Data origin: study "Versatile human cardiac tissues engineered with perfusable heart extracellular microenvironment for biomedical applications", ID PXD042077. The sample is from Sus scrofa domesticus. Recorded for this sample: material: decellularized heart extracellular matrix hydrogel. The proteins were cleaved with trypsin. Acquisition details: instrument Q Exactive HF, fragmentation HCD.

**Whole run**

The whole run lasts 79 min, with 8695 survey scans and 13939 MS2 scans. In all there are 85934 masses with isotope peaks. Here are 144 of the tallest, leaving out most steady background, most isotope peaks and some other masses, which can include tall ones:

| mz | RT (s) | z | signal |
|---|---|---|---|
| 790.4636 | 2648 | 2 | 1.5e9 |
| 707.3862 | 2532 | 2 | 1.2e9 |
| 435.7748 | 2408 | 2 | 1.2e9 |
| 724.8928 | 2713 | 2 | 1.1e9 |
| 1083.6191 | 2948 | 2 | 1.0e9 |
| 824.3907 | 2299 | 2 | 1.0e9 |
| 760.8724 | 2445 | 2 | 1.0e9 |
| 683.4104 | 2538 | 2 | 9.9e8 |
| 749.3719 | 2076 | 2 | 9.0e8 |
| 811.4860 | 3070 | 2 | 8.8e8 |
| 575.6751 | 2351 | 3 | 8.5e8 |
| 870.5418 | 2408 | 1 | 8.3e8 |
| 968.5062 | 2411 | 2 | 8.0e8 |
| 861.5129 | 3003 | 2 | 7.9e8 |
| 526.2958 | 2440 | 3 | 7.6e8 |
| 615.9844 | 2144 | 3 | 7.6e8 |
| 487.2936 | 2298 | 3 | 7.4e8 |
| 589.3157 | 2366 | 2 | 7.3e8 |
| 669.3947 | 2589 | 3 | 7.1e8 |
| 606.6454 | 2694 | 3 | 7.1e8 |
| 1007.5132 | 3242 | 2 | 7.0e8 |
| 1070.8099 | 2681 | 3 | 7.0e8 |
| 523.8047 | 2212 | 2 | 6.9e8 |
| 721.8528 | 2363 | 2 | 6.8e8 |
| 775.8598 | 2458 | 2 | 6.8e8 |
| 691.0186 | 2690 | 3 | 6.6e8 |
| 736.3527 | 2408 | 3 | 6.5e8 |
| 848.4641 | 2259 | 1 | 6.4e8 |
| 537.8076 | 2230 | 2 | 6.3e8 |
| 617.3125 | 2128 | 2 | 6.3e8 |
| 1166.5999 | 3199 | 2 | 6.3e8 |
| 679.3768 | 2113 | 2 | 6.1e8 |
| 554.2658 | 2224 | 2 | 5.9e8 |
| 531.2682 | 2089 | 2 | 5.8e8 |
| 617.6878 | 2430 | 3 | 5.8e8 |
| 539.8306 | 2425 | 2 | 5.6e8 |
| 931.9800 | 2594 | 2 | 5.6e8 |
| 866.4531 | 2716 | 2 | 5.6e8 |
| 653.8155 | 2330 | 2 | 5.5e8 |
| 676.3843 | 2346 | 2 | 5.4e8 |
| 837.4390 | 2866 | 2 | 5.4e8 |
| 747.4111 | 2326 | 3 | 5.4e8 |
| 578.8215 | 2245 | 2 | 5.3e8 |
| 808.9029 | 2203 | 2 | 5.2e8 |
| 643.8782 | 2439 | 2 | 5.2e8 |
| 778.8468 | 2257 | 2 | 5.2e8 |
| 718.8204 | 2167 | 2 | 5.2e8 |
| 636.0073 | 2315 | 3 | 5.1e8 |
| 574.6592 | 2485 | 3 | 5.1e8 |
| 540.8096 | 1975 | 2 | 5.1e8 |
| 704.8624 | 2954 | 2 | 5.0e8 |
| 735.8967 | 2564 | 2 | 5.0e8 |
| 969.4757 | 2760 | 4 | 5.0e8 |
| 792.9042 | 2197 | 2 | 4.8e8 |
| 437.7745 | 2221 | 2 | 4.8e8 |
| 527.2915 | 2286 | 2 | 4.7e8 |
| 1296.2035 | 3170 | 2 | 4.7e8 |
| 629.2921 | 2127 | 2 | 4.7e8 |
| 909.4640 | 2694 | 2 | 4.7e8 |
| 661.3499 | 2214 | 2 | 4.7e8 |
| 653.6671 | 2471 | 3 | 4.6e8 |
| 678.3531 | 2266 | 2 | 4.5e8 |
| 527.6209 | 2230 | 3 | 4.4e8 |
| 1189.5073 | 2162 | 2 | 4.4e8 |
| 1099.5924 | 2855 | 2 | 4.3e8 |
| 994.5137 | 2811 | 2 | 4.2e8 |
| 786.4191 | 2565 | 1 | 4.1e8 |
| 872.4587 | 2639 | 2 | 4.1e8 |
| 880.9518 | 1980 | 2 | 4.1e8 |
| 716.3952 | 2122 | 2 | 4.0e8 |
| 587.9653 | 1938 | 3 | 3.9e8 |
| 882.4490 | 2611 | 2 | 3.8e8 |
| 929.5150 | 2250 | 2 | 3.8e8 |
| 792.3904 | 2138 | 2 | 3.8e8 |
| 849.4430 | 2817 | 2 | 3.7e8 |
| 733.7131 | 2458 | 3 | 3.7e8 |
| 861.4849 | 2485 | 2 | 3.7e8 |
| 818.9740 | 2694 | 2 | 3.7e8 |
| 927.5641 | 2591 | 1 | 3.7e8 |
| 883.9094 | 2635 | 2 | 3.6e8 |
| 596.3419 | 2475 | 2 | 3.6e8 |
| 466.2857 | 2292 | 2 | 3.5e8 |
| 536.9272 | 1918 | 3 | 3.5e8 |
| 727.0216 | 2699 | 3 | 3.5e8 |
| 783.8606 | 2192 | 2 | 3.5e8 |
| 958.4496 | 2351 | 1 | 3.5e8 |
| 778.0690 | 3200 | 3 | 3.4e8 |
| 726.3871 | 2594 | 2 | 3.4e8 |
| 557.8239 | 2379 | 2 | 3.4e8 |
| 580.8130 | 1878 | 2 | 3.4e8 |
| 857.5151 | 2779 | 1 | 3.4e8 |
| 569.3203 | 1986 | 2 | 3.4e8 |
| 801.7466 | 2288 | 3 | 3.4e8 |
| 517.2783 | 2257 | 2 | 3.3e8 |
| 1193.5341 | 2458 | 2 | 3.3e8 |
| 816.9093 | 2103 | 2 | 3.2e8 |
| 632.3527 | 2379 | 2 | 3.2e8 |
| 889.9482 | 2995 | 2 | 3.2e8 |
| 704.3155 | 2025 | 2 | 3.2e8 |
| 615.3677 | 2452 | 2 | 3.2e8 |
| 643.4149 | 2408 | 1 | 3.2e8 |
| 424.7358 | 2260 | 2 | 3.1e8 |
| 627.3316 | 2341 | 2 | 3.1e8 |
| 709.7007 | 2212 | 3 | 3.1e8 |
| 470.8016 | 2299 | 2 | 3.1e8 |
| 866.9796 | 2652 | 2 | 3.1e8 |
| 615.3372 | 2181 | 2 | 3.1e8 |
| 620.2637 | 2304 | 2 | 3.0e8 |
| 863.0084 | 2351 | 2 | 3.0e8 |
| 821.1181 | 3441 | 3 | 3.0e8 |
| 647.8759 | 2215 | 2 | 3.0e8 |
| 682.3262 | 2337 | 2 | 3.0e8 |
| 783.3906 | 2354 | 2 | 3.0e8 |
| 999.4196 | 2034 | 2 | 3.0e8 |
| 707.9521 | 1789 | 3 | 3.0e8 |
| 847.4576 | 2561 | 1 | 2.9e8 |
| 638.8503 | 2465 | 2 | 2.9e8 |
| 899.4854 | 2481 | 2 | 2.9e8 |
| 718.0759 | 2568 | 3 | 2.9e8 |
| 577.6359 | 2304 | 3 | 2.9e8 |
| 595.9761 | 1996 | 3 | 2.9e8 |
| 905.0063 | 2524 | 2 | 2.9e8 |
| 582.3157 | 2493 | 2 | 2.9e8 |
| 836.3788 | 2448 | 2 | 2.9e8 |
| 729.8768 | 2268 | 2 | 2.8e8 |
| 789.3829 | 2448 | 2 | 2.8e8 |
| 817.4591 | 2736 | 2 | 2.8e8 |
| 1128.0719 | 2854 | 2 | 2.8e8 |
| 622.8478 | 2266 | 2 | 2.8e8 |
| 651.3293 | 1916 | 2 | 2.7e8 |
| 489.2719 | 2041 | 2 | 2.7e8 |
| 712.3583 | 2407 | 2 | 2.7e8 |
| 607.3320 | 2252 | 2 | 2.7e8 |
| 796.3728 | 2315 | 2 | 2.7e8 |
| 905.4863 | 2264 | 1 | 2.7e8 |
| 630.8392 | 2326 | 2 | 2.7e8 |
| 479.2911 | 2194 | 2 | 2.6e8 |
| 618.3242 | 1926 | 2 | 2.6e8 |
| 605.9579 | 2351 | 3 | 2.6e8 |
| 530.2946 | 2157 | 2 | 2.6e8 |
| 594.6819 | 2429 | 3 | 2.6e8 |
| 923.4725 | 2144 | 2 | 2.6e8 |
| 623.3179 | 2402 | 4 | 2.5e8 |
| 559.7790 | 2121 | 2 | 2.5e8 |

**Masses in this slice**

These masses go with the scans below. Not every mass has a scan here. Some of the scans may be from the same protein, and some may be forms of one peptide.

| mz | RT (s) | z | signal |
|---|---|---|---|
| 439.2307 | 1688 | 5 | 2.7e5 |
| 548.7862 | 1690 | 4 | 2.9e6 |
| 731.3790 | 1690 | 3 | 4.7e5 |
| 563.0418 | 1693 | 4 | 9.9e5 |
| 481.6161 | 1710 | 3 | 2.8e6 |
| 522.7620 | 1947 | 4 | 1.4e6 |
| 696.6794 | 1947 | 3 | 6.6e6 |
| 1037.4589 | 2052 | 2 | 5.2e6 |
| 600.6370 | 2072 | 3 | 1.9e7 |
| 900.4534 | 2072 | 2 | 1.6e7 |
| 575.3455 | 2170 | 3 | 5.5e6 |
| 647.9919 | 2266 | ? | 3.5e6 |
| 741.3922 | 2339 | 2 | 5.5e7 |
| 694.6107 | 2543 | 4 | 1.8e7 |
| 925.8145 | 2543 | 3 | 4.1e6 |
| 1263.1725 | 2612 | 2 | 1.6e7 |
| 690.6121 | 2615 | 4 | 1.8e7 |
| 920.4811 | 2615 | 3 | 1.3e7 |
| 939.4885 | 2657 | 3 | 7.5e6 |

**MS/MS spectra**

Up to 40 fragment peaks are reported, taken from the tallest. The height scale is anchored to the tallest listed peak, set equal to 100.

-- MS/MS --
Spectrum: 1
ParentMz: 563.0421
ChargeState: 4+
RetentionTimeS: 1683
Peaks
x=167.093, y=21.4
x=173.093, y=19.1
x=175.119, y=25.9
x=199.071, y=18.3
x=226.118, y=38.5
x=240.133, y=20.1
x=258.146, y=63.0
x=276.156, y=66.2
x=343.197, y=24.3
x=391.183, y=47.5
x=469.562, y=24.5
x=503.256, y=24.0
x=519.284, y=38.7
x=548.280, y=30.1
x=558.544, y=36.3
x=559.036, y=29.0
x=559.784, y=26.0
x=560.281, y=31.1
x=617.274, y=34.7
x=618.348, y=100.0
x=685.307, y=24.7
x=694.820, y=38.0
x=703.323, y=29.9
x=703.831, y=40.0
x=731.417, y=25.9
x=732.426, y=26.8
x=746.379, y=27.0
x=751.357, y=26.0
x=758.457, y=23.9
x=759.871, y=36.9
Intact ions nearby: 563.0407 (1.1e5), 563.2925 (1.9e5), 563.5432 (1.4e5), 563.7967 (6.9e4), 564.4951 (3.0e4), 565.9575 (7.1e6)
Annotation:
ion	m/z
y2 +EK	276.156
y3 +D	391.183
y4 +K	519.284
y5 +V	618.348
b2 +AT	173.093
b11 2+	617.274
b13 2+ +AT	703.323
b14 2+ +L	759.871
y2-H2O	258.146
b5-H2O	560.281
b14-NH3 2+	751.357
precursor-H2O 4+	558.544
internal VKD	343.197
b13 2+ 13C	703.831
Proposed peptides:
- ATNKYGTDH(+57.02)TSATLIVKDEK 25%
- (+57.02)-ATNKYGTDHTSATLIVKDEK 10%

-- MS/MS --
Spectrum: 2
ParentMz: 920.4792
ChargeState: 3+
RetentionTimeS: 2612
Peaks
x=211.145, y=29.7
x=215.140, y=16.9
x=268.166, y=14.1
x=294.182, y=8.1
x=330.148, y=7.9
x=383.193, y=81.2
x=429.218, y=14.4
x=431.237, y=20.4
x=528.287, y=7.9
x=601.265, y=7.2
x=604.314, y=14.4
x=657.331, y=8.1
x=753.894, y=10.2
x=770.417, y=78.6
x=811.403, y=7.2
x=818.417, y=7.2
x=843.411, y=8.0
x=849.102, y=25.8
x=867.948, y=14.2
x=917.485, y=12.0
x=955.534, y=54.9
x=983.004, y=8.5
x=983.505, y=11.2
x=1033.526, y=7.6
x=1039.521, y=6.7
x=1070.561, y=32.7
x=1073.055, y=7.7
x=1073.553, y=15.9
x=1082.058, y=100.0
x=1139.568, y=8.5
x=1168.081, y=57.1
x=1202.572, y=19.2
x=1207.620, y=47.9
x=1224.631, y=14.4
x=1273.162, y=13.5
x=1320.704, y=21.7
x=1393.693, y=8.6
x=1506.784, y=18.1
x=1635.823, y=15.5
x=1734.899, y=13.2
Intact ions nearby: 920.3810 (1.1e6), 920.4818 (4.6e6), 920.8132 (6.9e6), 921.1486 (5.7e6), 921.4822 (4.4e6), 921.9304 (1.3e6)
Annotation:
ion	m/z
y4	431.237
y7 +PLE	770.417
y9 +GK	955.534
y10 +D	1070.561
y11 +H	1207.620
y11 2+	604.314
y12 +L	1320.704
y13 +W	1506.784
y13 2+	753.894
y14 +E	1635.823
y14 2+	818.417
y15 +V	1734.899
y15 2+	867.948
y16 2+ +V	917.485
y17 2+ +M	983.004
y18 2+ +T	1033.526
y19 2+ +P	1082.058
y20 2+ +D	1139.568
y21 2+ +G	1168.081
y22 2+ +I	1224.631
y23 3+ +P	849.102
b2 +LT	215.140
y19-H2O 2+	1073.055
y19-NH3 2+	1073.553
b3-H2O	294.182
internal PI	211.145
internal PIG	268.166
internal PTM	330.148
internal PIGD	383.193
internal PTMV	429.218
internal PTMVV	528.287
internal PTMVVE	657.331
y17 2+ 13C	983.505
Proposed peptides:
- LTPIGDPTMVVEWLHDGKPLEAANR 99%

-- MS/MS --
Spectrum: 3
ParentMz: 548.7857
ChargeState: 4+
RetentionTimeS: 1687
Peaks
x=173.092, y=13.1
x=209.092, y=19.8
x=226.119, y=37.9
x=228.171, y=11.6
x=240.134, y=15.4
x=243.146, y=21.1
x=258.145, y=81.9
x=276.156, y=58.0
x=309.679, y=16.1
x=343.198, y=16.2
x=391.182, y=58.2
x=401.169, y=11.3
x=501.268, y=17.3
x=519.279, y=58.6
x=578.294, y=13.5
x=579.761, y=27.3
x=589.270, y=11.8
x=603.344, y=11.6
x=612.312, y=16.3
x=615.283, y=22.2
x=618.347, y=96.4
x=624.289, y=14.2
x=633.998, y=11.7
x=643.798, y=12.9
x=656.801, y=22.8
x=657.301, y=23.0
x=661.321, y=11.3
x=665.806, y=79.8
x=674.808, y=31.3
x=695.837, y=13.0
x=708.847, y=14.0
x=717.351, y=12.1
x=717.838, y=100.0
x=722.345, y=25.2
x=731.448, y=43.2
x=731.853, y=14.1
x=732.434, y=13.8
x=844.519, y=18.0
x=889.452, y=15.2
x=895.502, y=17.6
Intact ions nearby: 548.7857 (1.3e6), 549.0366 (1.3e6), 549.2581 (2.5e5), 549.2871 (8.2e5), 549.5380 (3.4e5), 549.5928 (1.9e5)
Annotation:
ion	m/z
y2 +EK	276.156
y3 +D	391.182
y4 +K	519.279
y5 +V	618.347
y5 2+	309.679
y7 +LI	844.519
y16 2+	889.452
b2 +AT	173.092
b5 +NKY	578.294
b12 2+	624.289
b13 2+ +T	674.808
y2-H2O	258.145
y4-H2O	501.268
b11-H2O 2+	579.761
b12-H2O 2+	615.283
b13-H2O 2+	665.806
b14-H2O 2+	722.345
internal VK	228.171
internal NK	243.146
internal VKD	343.198
Proposed peptides:
- ATNKYGTDHTSATLIVKDEK 90%

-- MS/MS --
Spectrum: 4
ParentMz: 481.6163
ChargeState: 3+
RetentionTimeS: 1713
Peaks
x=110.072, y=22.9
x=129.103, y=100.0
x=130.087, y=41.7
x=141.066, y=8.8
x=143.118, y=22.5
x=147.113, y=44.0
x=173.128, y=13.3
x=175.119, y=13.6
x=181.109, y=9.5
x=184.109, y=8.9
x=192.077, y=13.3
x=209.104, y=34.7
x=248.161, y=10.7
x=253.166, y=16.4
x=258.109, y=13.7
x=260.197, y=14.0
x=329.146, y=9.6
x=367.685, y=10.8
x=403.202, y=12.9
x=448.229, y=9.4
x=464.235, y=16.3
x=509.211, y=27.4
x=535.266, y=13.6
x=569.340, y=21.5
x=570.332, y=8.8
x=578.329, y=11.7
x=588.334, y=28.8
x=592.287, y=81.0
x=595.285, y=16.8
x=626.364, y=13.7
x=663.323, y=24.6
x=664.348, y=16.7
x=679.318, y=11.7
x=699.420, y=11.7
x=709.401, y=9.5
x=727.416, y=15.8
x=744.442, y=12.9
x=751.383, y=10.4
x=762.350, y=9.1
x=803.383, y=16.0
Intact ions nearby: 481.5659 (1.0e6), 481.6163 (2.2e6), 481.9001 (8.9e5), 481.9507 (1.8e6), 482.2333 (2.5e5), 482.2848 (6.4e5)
Annotation:
ion	m/z
y1 +K	147.113
y2 +L	260.197
y6	588.334
b4	569.340
b5 +G	626.364
b6 +T	727.416
y1-H2O	129.103
y1-NH3	130.087
y6-H2O	570.332
b6-H2O	709.401
a1	143.118
a6	699.420
internal GEA	258.109
internal GEAA	329.146
Proposed peptides:
- (+57.02)-IRIEGTKGEAALK 45%
- IRIE(+57.02)GTKGEAALK 15%

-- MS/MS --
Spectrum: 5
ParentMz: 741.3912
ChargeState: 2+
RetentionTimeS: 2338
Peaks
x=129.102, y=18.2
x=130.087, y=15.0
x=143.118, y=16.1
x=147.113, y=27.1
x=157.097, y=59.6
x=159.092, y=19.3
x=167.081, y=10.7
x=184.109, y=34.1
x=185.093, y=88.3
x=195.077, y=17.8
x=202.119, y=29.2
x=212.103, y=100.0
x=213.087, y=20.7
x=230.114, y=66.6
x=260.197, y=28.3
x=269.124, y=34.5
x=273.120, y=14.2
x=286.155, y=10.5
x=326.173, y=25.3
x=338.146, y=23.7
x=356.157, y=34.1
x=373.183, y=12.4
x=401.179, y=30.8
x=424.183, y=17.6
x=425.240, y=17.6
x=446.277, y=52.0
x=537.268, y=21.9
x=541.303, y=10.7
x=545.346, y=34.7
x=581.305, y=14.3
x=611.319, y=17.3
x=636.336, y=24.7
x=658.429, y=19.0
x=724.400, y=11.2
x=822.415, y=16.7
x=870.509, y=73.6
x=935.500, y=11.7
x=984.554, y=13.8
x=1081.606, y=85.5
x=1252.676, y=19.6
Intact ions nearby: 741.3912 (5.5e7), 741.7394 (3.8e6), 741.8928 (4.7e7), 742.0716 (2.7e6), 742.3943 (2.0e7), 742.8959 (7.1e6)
Annotation:
ion	m/z
y1 +K	147.113
y2 +L	260.197
y3 +W	446.277
y4 +V	545.346
y5 +I	658.429
y7 +PD	870.509
y8 +N	984.554
y9 +P	1081.606
y9 2+	541.303
y11 +GN	1252.676
b2 +(+57.02)-AT	230.114
b4 +GN	401.179
y1-H2O	129.102
y1-NH3	130.087
b2-H2O	212.103
b3-H2O	269.124
a2	202.119
a4	373.183
internal PD-CO	185.093
internal PD	213.087
internal TGN	273.120
internal VW	286.155
internal PDI	326.173
internal PNPD	424.183
internal PDIV	425.240
internal PNPDI	537.268
internal PDIVW	611.319
internal PNPDIV	636.336
internal PDIVWL	724.400
Imm-W	159.092
Proposed peptides:
- (+57.02)-ATGNPNPDIVWLK 70%

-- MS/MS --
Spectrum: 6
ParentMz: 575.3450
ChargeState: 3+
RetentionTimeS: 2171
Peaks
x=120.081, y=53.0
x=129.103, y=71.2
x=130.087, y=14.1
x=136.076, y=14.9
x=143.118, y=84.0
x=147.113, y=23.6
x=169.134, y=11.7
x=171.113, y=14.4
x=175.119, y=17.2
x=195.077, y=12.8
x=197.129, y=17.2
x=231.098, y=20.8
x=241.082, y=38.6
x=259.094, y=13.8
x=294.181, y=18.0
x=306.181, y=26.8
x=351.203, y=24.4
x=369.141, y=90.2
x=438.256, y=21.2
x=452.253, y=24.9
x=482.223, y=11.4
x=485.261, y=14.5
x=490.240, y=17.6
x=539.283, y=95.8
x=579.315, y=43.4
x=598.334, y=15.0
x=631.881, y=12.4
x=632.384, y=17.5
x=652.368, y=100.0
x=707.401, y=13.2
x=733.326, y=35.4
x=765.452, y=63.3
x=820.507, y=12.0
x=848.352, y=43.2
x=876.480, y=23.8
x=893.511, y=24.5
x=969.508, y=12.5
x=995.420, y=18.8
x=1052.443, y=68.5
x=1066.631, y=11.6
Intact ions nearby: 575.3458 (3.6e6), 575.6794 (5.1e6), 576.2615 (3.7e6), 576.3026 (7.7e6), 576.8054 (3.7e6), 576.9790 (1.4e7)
Annotation:
ion	m/z
y1 +K	147.113
y2 +F	294.181
y5 +PTS	579.315
y9	1066.631
y11 2+ +PV	631.881
b1 +(+57.02)-L	171.113
y1-H2O	129.103
y1-NH3	130.087
a1	143.118
a2	306.181
Imm-F	120.081
Imm-Y	136.076
y11 2+ 13C	632.384
Proposed peptides:
- (+57.02)-LYKPVFVLKPTSFK 75%

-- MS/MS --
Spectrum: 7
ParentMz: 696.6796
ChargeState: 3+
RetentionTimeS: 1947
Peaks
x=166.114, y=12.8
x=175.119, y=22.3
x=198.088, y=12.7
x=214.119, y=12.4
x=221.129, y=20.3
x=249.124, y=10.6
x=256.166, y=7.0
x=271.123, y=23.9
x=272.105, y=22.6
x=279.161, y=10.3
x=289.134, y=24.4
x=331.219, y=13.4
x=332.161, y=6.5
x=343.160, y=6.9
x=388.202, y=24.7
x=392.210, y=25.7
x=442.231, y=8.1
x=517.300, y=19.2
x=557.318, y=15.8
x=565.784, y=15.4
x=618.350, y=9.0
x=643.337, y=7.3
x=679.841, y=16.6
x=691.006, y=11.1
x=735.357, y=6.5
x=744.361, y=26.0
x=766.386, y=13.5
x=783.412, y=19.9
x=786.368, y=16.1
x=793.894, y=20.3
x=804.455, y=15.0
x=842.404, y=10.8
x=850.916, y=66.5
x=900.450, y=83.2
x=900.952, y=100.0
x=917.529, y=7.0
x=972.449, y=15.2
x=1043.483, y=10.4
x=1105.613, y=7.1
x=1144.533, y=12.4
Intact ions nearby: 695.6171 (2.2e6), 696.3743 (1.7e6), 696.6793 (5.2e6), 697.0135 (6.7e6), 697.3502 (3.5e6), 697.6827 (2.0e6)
Annotation:
ion	m/z
y1 +R	175.119
y2 +R	331.219
y2 2+	166.114
y4 +PE	557.318
y4 2+	279.161
y6 +PE	783.412
y6 2+	392.210
y9 2+ +FAE	565.784
y11 2+ +VE	679.841
y12 2+ +E	744.361
y13 2+ +V	793.894
y14 2+ +N	850.916
y15 2+ +V	900.450
y16 3+ +K	643.337
b2 +C(+57.02)K	289.134
b3 +V	388.202
y6-NH3	766.386
y12-H2O 2+	735.357
y14-NH3 2+	842.404
b2-H2O	271.123
b2-NH3	272.105
precursor-NH3 3+	691.006
internal VN	214.119
internal NVE	343.160
internal VNVE	442.231
y15 2+ 13C	900.952
Proposed peptides:
- C(+57.02)KVNVEVEFAEPEPERR 99%

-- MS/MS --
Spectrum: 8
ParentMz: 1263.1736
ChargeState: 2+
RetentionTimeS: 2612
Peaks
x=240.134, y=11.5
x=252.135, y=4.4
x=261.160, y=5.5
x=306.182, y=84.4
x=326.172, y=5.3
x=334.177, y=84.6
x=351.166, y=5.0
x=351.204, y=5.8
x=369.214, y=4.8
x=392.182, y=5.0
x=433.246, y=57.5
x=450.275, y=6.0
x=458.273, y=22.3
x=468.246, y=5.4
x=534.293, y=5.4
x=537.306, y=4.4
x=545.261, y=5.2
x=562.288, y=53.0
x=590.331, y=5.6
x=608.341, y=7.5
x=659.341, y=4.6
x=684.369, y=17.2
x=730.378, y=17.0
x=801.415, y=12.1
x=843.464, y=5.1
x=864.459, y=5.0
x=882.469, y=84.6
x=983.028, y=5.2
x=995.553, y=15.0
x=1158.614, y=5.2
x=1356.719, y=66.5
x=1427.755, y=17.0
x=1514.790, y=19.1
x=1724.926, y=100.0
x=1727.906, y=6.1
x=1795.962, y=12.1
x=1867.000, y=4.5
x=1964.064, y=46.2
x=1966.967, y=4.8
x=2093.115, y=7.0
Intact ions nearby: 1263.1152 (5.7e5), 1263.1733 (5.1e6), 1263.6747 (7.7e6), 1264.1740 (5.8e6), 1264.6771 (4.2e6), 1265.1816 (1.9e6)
Annotation:
ion	m/z
y4	458.273
y6 +PE	684.369
y8 +PT	882.469
y9 +I	995.553
y10 +Y	1158.614
y12 +PT	1356.719
y13 +A	1427.755
y14 +S	1514.790
y16 +PL	1724.926
y17 +A	1795.962
y18 +A	1867.000
y19 +P	1964.064
b2 +(+57.02)-LY	334.177
b3 +V	433.246
b4 +E	562.288
b5 +P	659.341
b6 +A	730.378
b7 +A	801.415
y8-H2O	864.459
a2	306.182
a4	534.293
internal PAA	240.134
internal VEP	326.172
internal APLS	369.214
internal YVE	392.182
internal PAAPL	450.275
internal PAAPLS	537.306
Proposed peptides:
- (+57.02)-LYVEPAAPLSAPTYIPTPEPVSR 75%

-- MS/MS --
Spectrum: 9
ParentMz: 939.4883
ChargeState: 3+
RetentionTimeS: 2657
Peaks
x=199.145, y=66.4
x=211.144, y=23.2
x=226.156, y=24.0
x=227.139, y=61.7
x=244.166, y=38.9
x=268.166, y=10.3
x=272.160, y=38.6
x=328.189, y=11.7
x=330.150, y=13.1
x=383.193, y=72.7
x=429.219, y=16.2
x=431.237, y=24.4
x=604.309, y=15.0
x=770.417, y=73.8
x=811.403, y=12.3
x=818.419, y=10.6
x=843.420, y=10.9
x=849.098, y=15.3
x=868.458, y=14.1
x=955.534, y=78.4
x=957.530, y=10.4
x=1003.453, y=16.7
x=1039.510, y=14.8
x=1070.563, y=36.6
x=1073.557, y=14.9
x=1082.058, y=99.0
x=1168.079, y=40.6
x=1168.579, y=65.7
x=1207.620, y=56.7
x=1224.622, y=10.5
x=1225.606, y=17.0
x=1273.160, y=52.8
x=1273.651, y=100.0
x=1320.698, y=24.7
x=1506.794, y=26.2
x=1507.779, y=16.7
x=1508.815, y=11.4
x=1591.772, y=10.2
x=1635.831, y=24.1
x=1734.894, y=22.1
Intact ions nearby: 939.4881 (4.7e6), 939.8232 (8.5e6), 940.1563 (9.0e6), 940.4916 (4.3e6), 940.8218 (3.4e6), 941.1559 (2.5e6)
Annotation: nothing assigned
Proposed peptides: none found

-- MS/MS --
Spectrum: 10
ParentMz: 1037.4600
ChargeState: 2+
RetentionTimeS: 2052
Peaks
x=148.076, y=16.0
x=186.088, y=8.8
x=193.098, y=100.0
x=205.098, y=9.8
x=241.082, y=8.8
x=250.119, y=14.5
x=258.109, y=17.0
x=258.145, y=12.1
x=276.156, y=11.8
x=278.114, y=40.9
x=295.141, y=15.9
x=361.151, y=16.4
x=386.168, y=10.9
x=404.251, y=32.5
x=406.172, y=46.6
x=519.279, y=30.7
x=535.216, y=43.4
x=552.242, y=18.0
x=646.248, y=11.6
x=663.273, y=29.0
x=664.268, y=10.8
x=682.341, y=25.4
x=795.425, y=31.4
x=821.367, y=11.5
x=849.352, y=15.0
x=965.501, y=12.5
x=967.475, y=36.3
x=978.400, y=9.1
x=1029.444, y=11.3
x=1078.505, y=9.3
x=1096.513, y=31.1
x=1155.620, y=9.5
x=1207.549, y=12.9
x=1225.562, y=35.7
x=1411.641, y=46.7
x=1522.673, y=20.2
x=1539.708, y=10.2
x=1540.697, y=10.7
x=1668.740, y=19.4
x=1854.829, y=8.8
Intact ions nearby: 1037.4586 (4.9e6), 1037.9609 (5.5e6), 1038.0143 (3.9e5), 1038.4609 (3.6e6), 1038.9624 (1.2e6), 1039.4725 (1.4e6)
Annotation:
ion	m/z
y2 +EK	276.156
y3 +K	404.251
y4 +D	519.279
y5 +Y	682.341
y6 +L	795.425
y8 +GD	967.475
y9 +E	1096.513
y10 +E	1225.562
y11 +W	1411.641
y12 +Q	1539.708
y13 +E	1668.740
b2 +(+57.02)-YG	278.114
b3 +Q	406.172
b4 +E	535.216
b5 +Q	663.273
b6 +W	849.352
b7 +E	978.400
y2-H2O	258.145
y9-H2O	1078.505
y10-H2O	1207.549
y12-NH3	1522.673
b5-NH3	646.248
a1	193.098
a2	250.119
internal GQ	186.088
internal QE	258.109
internal QEQ	386.168
Proposed peptides:
- (+57.02)-YGQEQWEEGDLYDKEK 75%

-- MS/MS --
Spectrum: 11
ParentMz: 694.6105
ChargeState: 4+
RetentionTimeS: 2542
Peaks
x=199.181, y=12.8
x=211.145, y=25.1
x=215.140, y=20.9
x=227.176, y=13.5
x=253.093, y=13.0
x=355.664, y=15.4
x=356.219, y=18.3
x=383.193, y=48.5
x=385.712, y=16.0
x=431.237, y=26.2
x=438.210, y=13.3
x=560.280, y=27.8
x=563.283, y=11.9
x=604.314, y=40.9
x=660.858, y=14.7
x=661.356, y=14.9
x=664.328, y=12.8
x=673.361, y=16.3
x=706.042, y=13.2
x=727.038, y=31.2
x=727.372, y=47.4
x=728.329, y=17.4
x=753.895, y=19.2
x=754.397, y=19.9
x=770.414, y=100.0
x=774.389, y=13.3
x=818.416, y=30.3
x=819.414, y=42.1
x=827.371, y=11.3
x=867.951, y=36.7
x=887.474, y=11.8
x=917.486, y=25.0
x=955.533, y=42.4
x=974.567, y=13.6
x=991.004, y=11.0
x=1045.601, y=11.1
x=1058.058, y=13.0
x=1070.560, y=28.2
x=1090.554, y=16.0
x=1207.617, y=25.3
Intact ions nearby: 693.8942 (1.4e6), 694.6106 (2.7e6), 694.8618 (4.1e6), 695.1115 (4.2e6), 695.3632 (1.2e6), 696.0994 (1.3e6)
Compared with scan 2, the neutral mass is about 16.00 Da heavier. Shared peaks include scan 2's y9, y10, y11, y11 2+, y13 2+, y14 2+, y15 2+ and y16 2+. Moved by the same mass, divided by the ion's charge: that scan's y17 2+ to 991.004.
Annotation:
ion	m/z
y4	431.237
y5 +E	560.280
y6 +L	673.361
y7 +P	770.414
y7 2+	385.712
y9 +GK	955.533
y10 +D	1070.560
y11 +H	1207.617
y11 2+	604.314
y12 2+ +L	660.858
y13 2+ +W	753.895
y14 2+ +E	818.416
y15 2+ +V	867.951
y16 2+ +V	917.486
y17 2+ +M(+15.99)	991.004
y19 3+ +PT	727.038
b2 +LT	215.140
internal PI	211.145
internal HD	253.093
internal PIGD	383.193
internal HDGK	438.210
y12 2+ 13C	661.356
y19 3+ 13C	727.372
y13 2+ 13C	754.397
Proposed peptides:
- LTPIGDPTM(+15.99)VVEWLHDGKPLEAANR 99%

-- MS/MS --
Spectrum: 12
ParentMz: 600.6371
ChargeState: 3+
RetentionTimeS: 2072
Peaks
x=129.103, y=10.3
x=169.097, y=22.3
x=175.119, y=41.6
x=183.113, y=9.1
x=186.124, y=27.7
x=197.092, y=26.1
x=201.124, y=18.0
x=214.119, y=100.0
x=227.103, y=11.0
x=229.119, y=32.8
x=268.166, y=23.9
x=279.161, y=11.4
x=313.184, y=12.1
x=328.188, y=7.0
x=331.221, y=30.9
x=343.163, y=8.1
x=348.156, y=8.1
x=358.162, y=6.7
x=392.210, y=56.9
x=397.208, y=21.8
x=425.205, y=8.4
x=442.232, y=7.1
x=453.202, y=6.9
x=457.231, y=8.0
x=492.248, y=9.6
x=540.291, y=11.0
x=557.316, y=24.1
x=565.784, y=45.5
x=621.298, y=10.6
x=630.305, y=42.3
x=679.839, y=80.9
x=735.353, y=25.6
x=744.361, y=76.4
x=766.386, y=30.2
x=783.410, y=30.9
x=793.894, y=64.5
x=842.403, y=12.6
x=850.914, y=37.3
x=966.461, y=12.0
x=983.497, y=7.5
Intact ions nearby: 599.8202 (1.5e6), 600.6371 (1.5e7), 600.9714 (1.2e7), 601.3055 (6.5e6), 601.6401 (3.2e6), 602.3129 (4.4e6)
Against scan 7, the neutral mass is about 288.13 Da lighter. Shared peaks include that scan's y4 2+, y6, y6 2+, y9 2+, y11 2+, y12 2+, y13 2+ and y14 2+.
Annotation:
ion	m/z
y1 +R	175.119
y2 +R	331.221
y4 +PE	557.316
y4 2+	279.161
y6 +PE	783.410
y6 2+	392.210
y8 +AE	983.497
y8 2+	492.248
y9 2+ +F	565.784
y10 2+ +E	630.305
y11 2+ +V	679.839
y12 2+ +E	744.361
y13 2+ +V	793.894
y14 2+ +N	850.914
b2 +VN	214.119
b3 +V	313.184
b4 +E	442.232
y4-NH3	540.291
y6-NH3	766.386
y8-NH3	966.461
y10-H2O 2+	621.298
y12-H2O 2+	735.353
y14-NH3 2+	842.403
b2-NH3	197.092
b4-NH3	425.205
a2	186.124
internal VE-CO	201.124
internal EP	227.103
internal VE	229.119
internal VEV	328.188
internal NVE	343.163
internal EFA	348.156
internal EVE	358.162
internal EPEP	453.202
internal VEVE	457.231
Proposed peptides:
- VNVEVEFAEPEPERR 99%

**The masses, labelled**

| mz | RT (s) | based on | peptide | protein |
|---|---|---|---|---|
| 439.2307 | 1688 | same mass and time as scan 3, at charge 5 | ATNKYGTDHTSATLIVKDEK | Titin (A0A8D0P1X1) |
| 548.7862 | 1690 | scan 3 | ATNKYGTDHTSATLIVKDEK | Titin (A0A8D0P1X1) |
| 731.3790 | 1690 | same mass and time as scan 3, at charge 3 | ATNKYGTDHTSATLIVKDEK | Titin (A0A8D0P1X1) |
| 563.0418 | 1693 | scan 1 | ATNKYGTDH(+57.02)TSATLIVKDEK (only a guess) | Titin (A0A8D0P1X1), if the peptide is right |
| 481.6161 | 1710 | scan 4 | (+57.02)-IRIEGTKGEAALK (only a guess) | Titin (A0A8D0P1X1), if the peptide is right |
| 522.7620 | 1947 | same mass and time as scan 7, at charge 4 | C(+57.02)KVNVEVEFAEPEPERR | Titin (A0A8D0P1X1) |
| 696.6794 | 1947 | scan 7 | C(+57.02)KVNVEVEFAEPEPERR | Titin (A0A8D0P1X1) |
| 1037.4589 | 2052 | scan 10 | (+57.02)-YGQEQWEEGDLYDKEK (uncertain) | Titin (A0A8D0P1X1), if the peptide is right |
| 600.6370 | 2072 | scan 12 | VNVEVEFAEPEPERR | Titin (A0A8D0P1X1) |
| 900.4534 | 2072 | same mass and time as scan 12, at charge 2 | VNVEVEFAEPEPERR | Titin (A0A8D0P1X1) |
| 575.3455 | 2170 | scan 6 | (+57.02)-LYKPVFVLKPTSFK (uncertain) | Titin (A0A8D0P1X1), if the peptide is right |
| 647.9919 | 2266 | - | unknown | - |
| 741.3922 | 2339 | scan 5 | (+57.02)-ATGNPNPDIVWLK (uncertain) | Titin (A0A8D0P1X1), if the peptide is right |
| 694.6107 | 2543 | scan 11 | LTPIGDPTM(+15.99)VVEWLHDGKPLEAANR | Titin (A0A8D0P1X1) |
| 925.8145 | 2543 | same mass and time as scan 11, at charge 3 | LTPIGDPTM(+15.99)VVEWLHDGKPLEAANR | Titin (A0A8D0P1X1) |
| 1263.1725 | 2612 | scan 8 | (+57.02)-LYVEPAAPLSAPTYIPTPEPVSR (uncertain) | Titin (A0A8D0P1X1), if the peptide is right |
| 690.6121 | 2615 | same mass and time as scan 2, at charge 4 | LTPIGDPTMVVEWLHDGKPLEAANR | Titin (A0A8D0P1X1) |
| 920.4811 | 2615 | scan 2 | LTPIGDPTMVVEWLHDGKPLEAANR | Titin (A0A8D0P1X1) |
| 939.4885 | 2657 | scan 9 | unknown | - |

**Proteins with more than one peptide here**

- Scans 2, 3, 7, 11 and 12: 4 peptides of Titin (A0A8D0P1X1). These scans cover residues 1593-1609, 1676-1700 and 1729-1748 of its 27034 residues. Scans 1, 4, 5, 6, 8 and 10 may belong here too.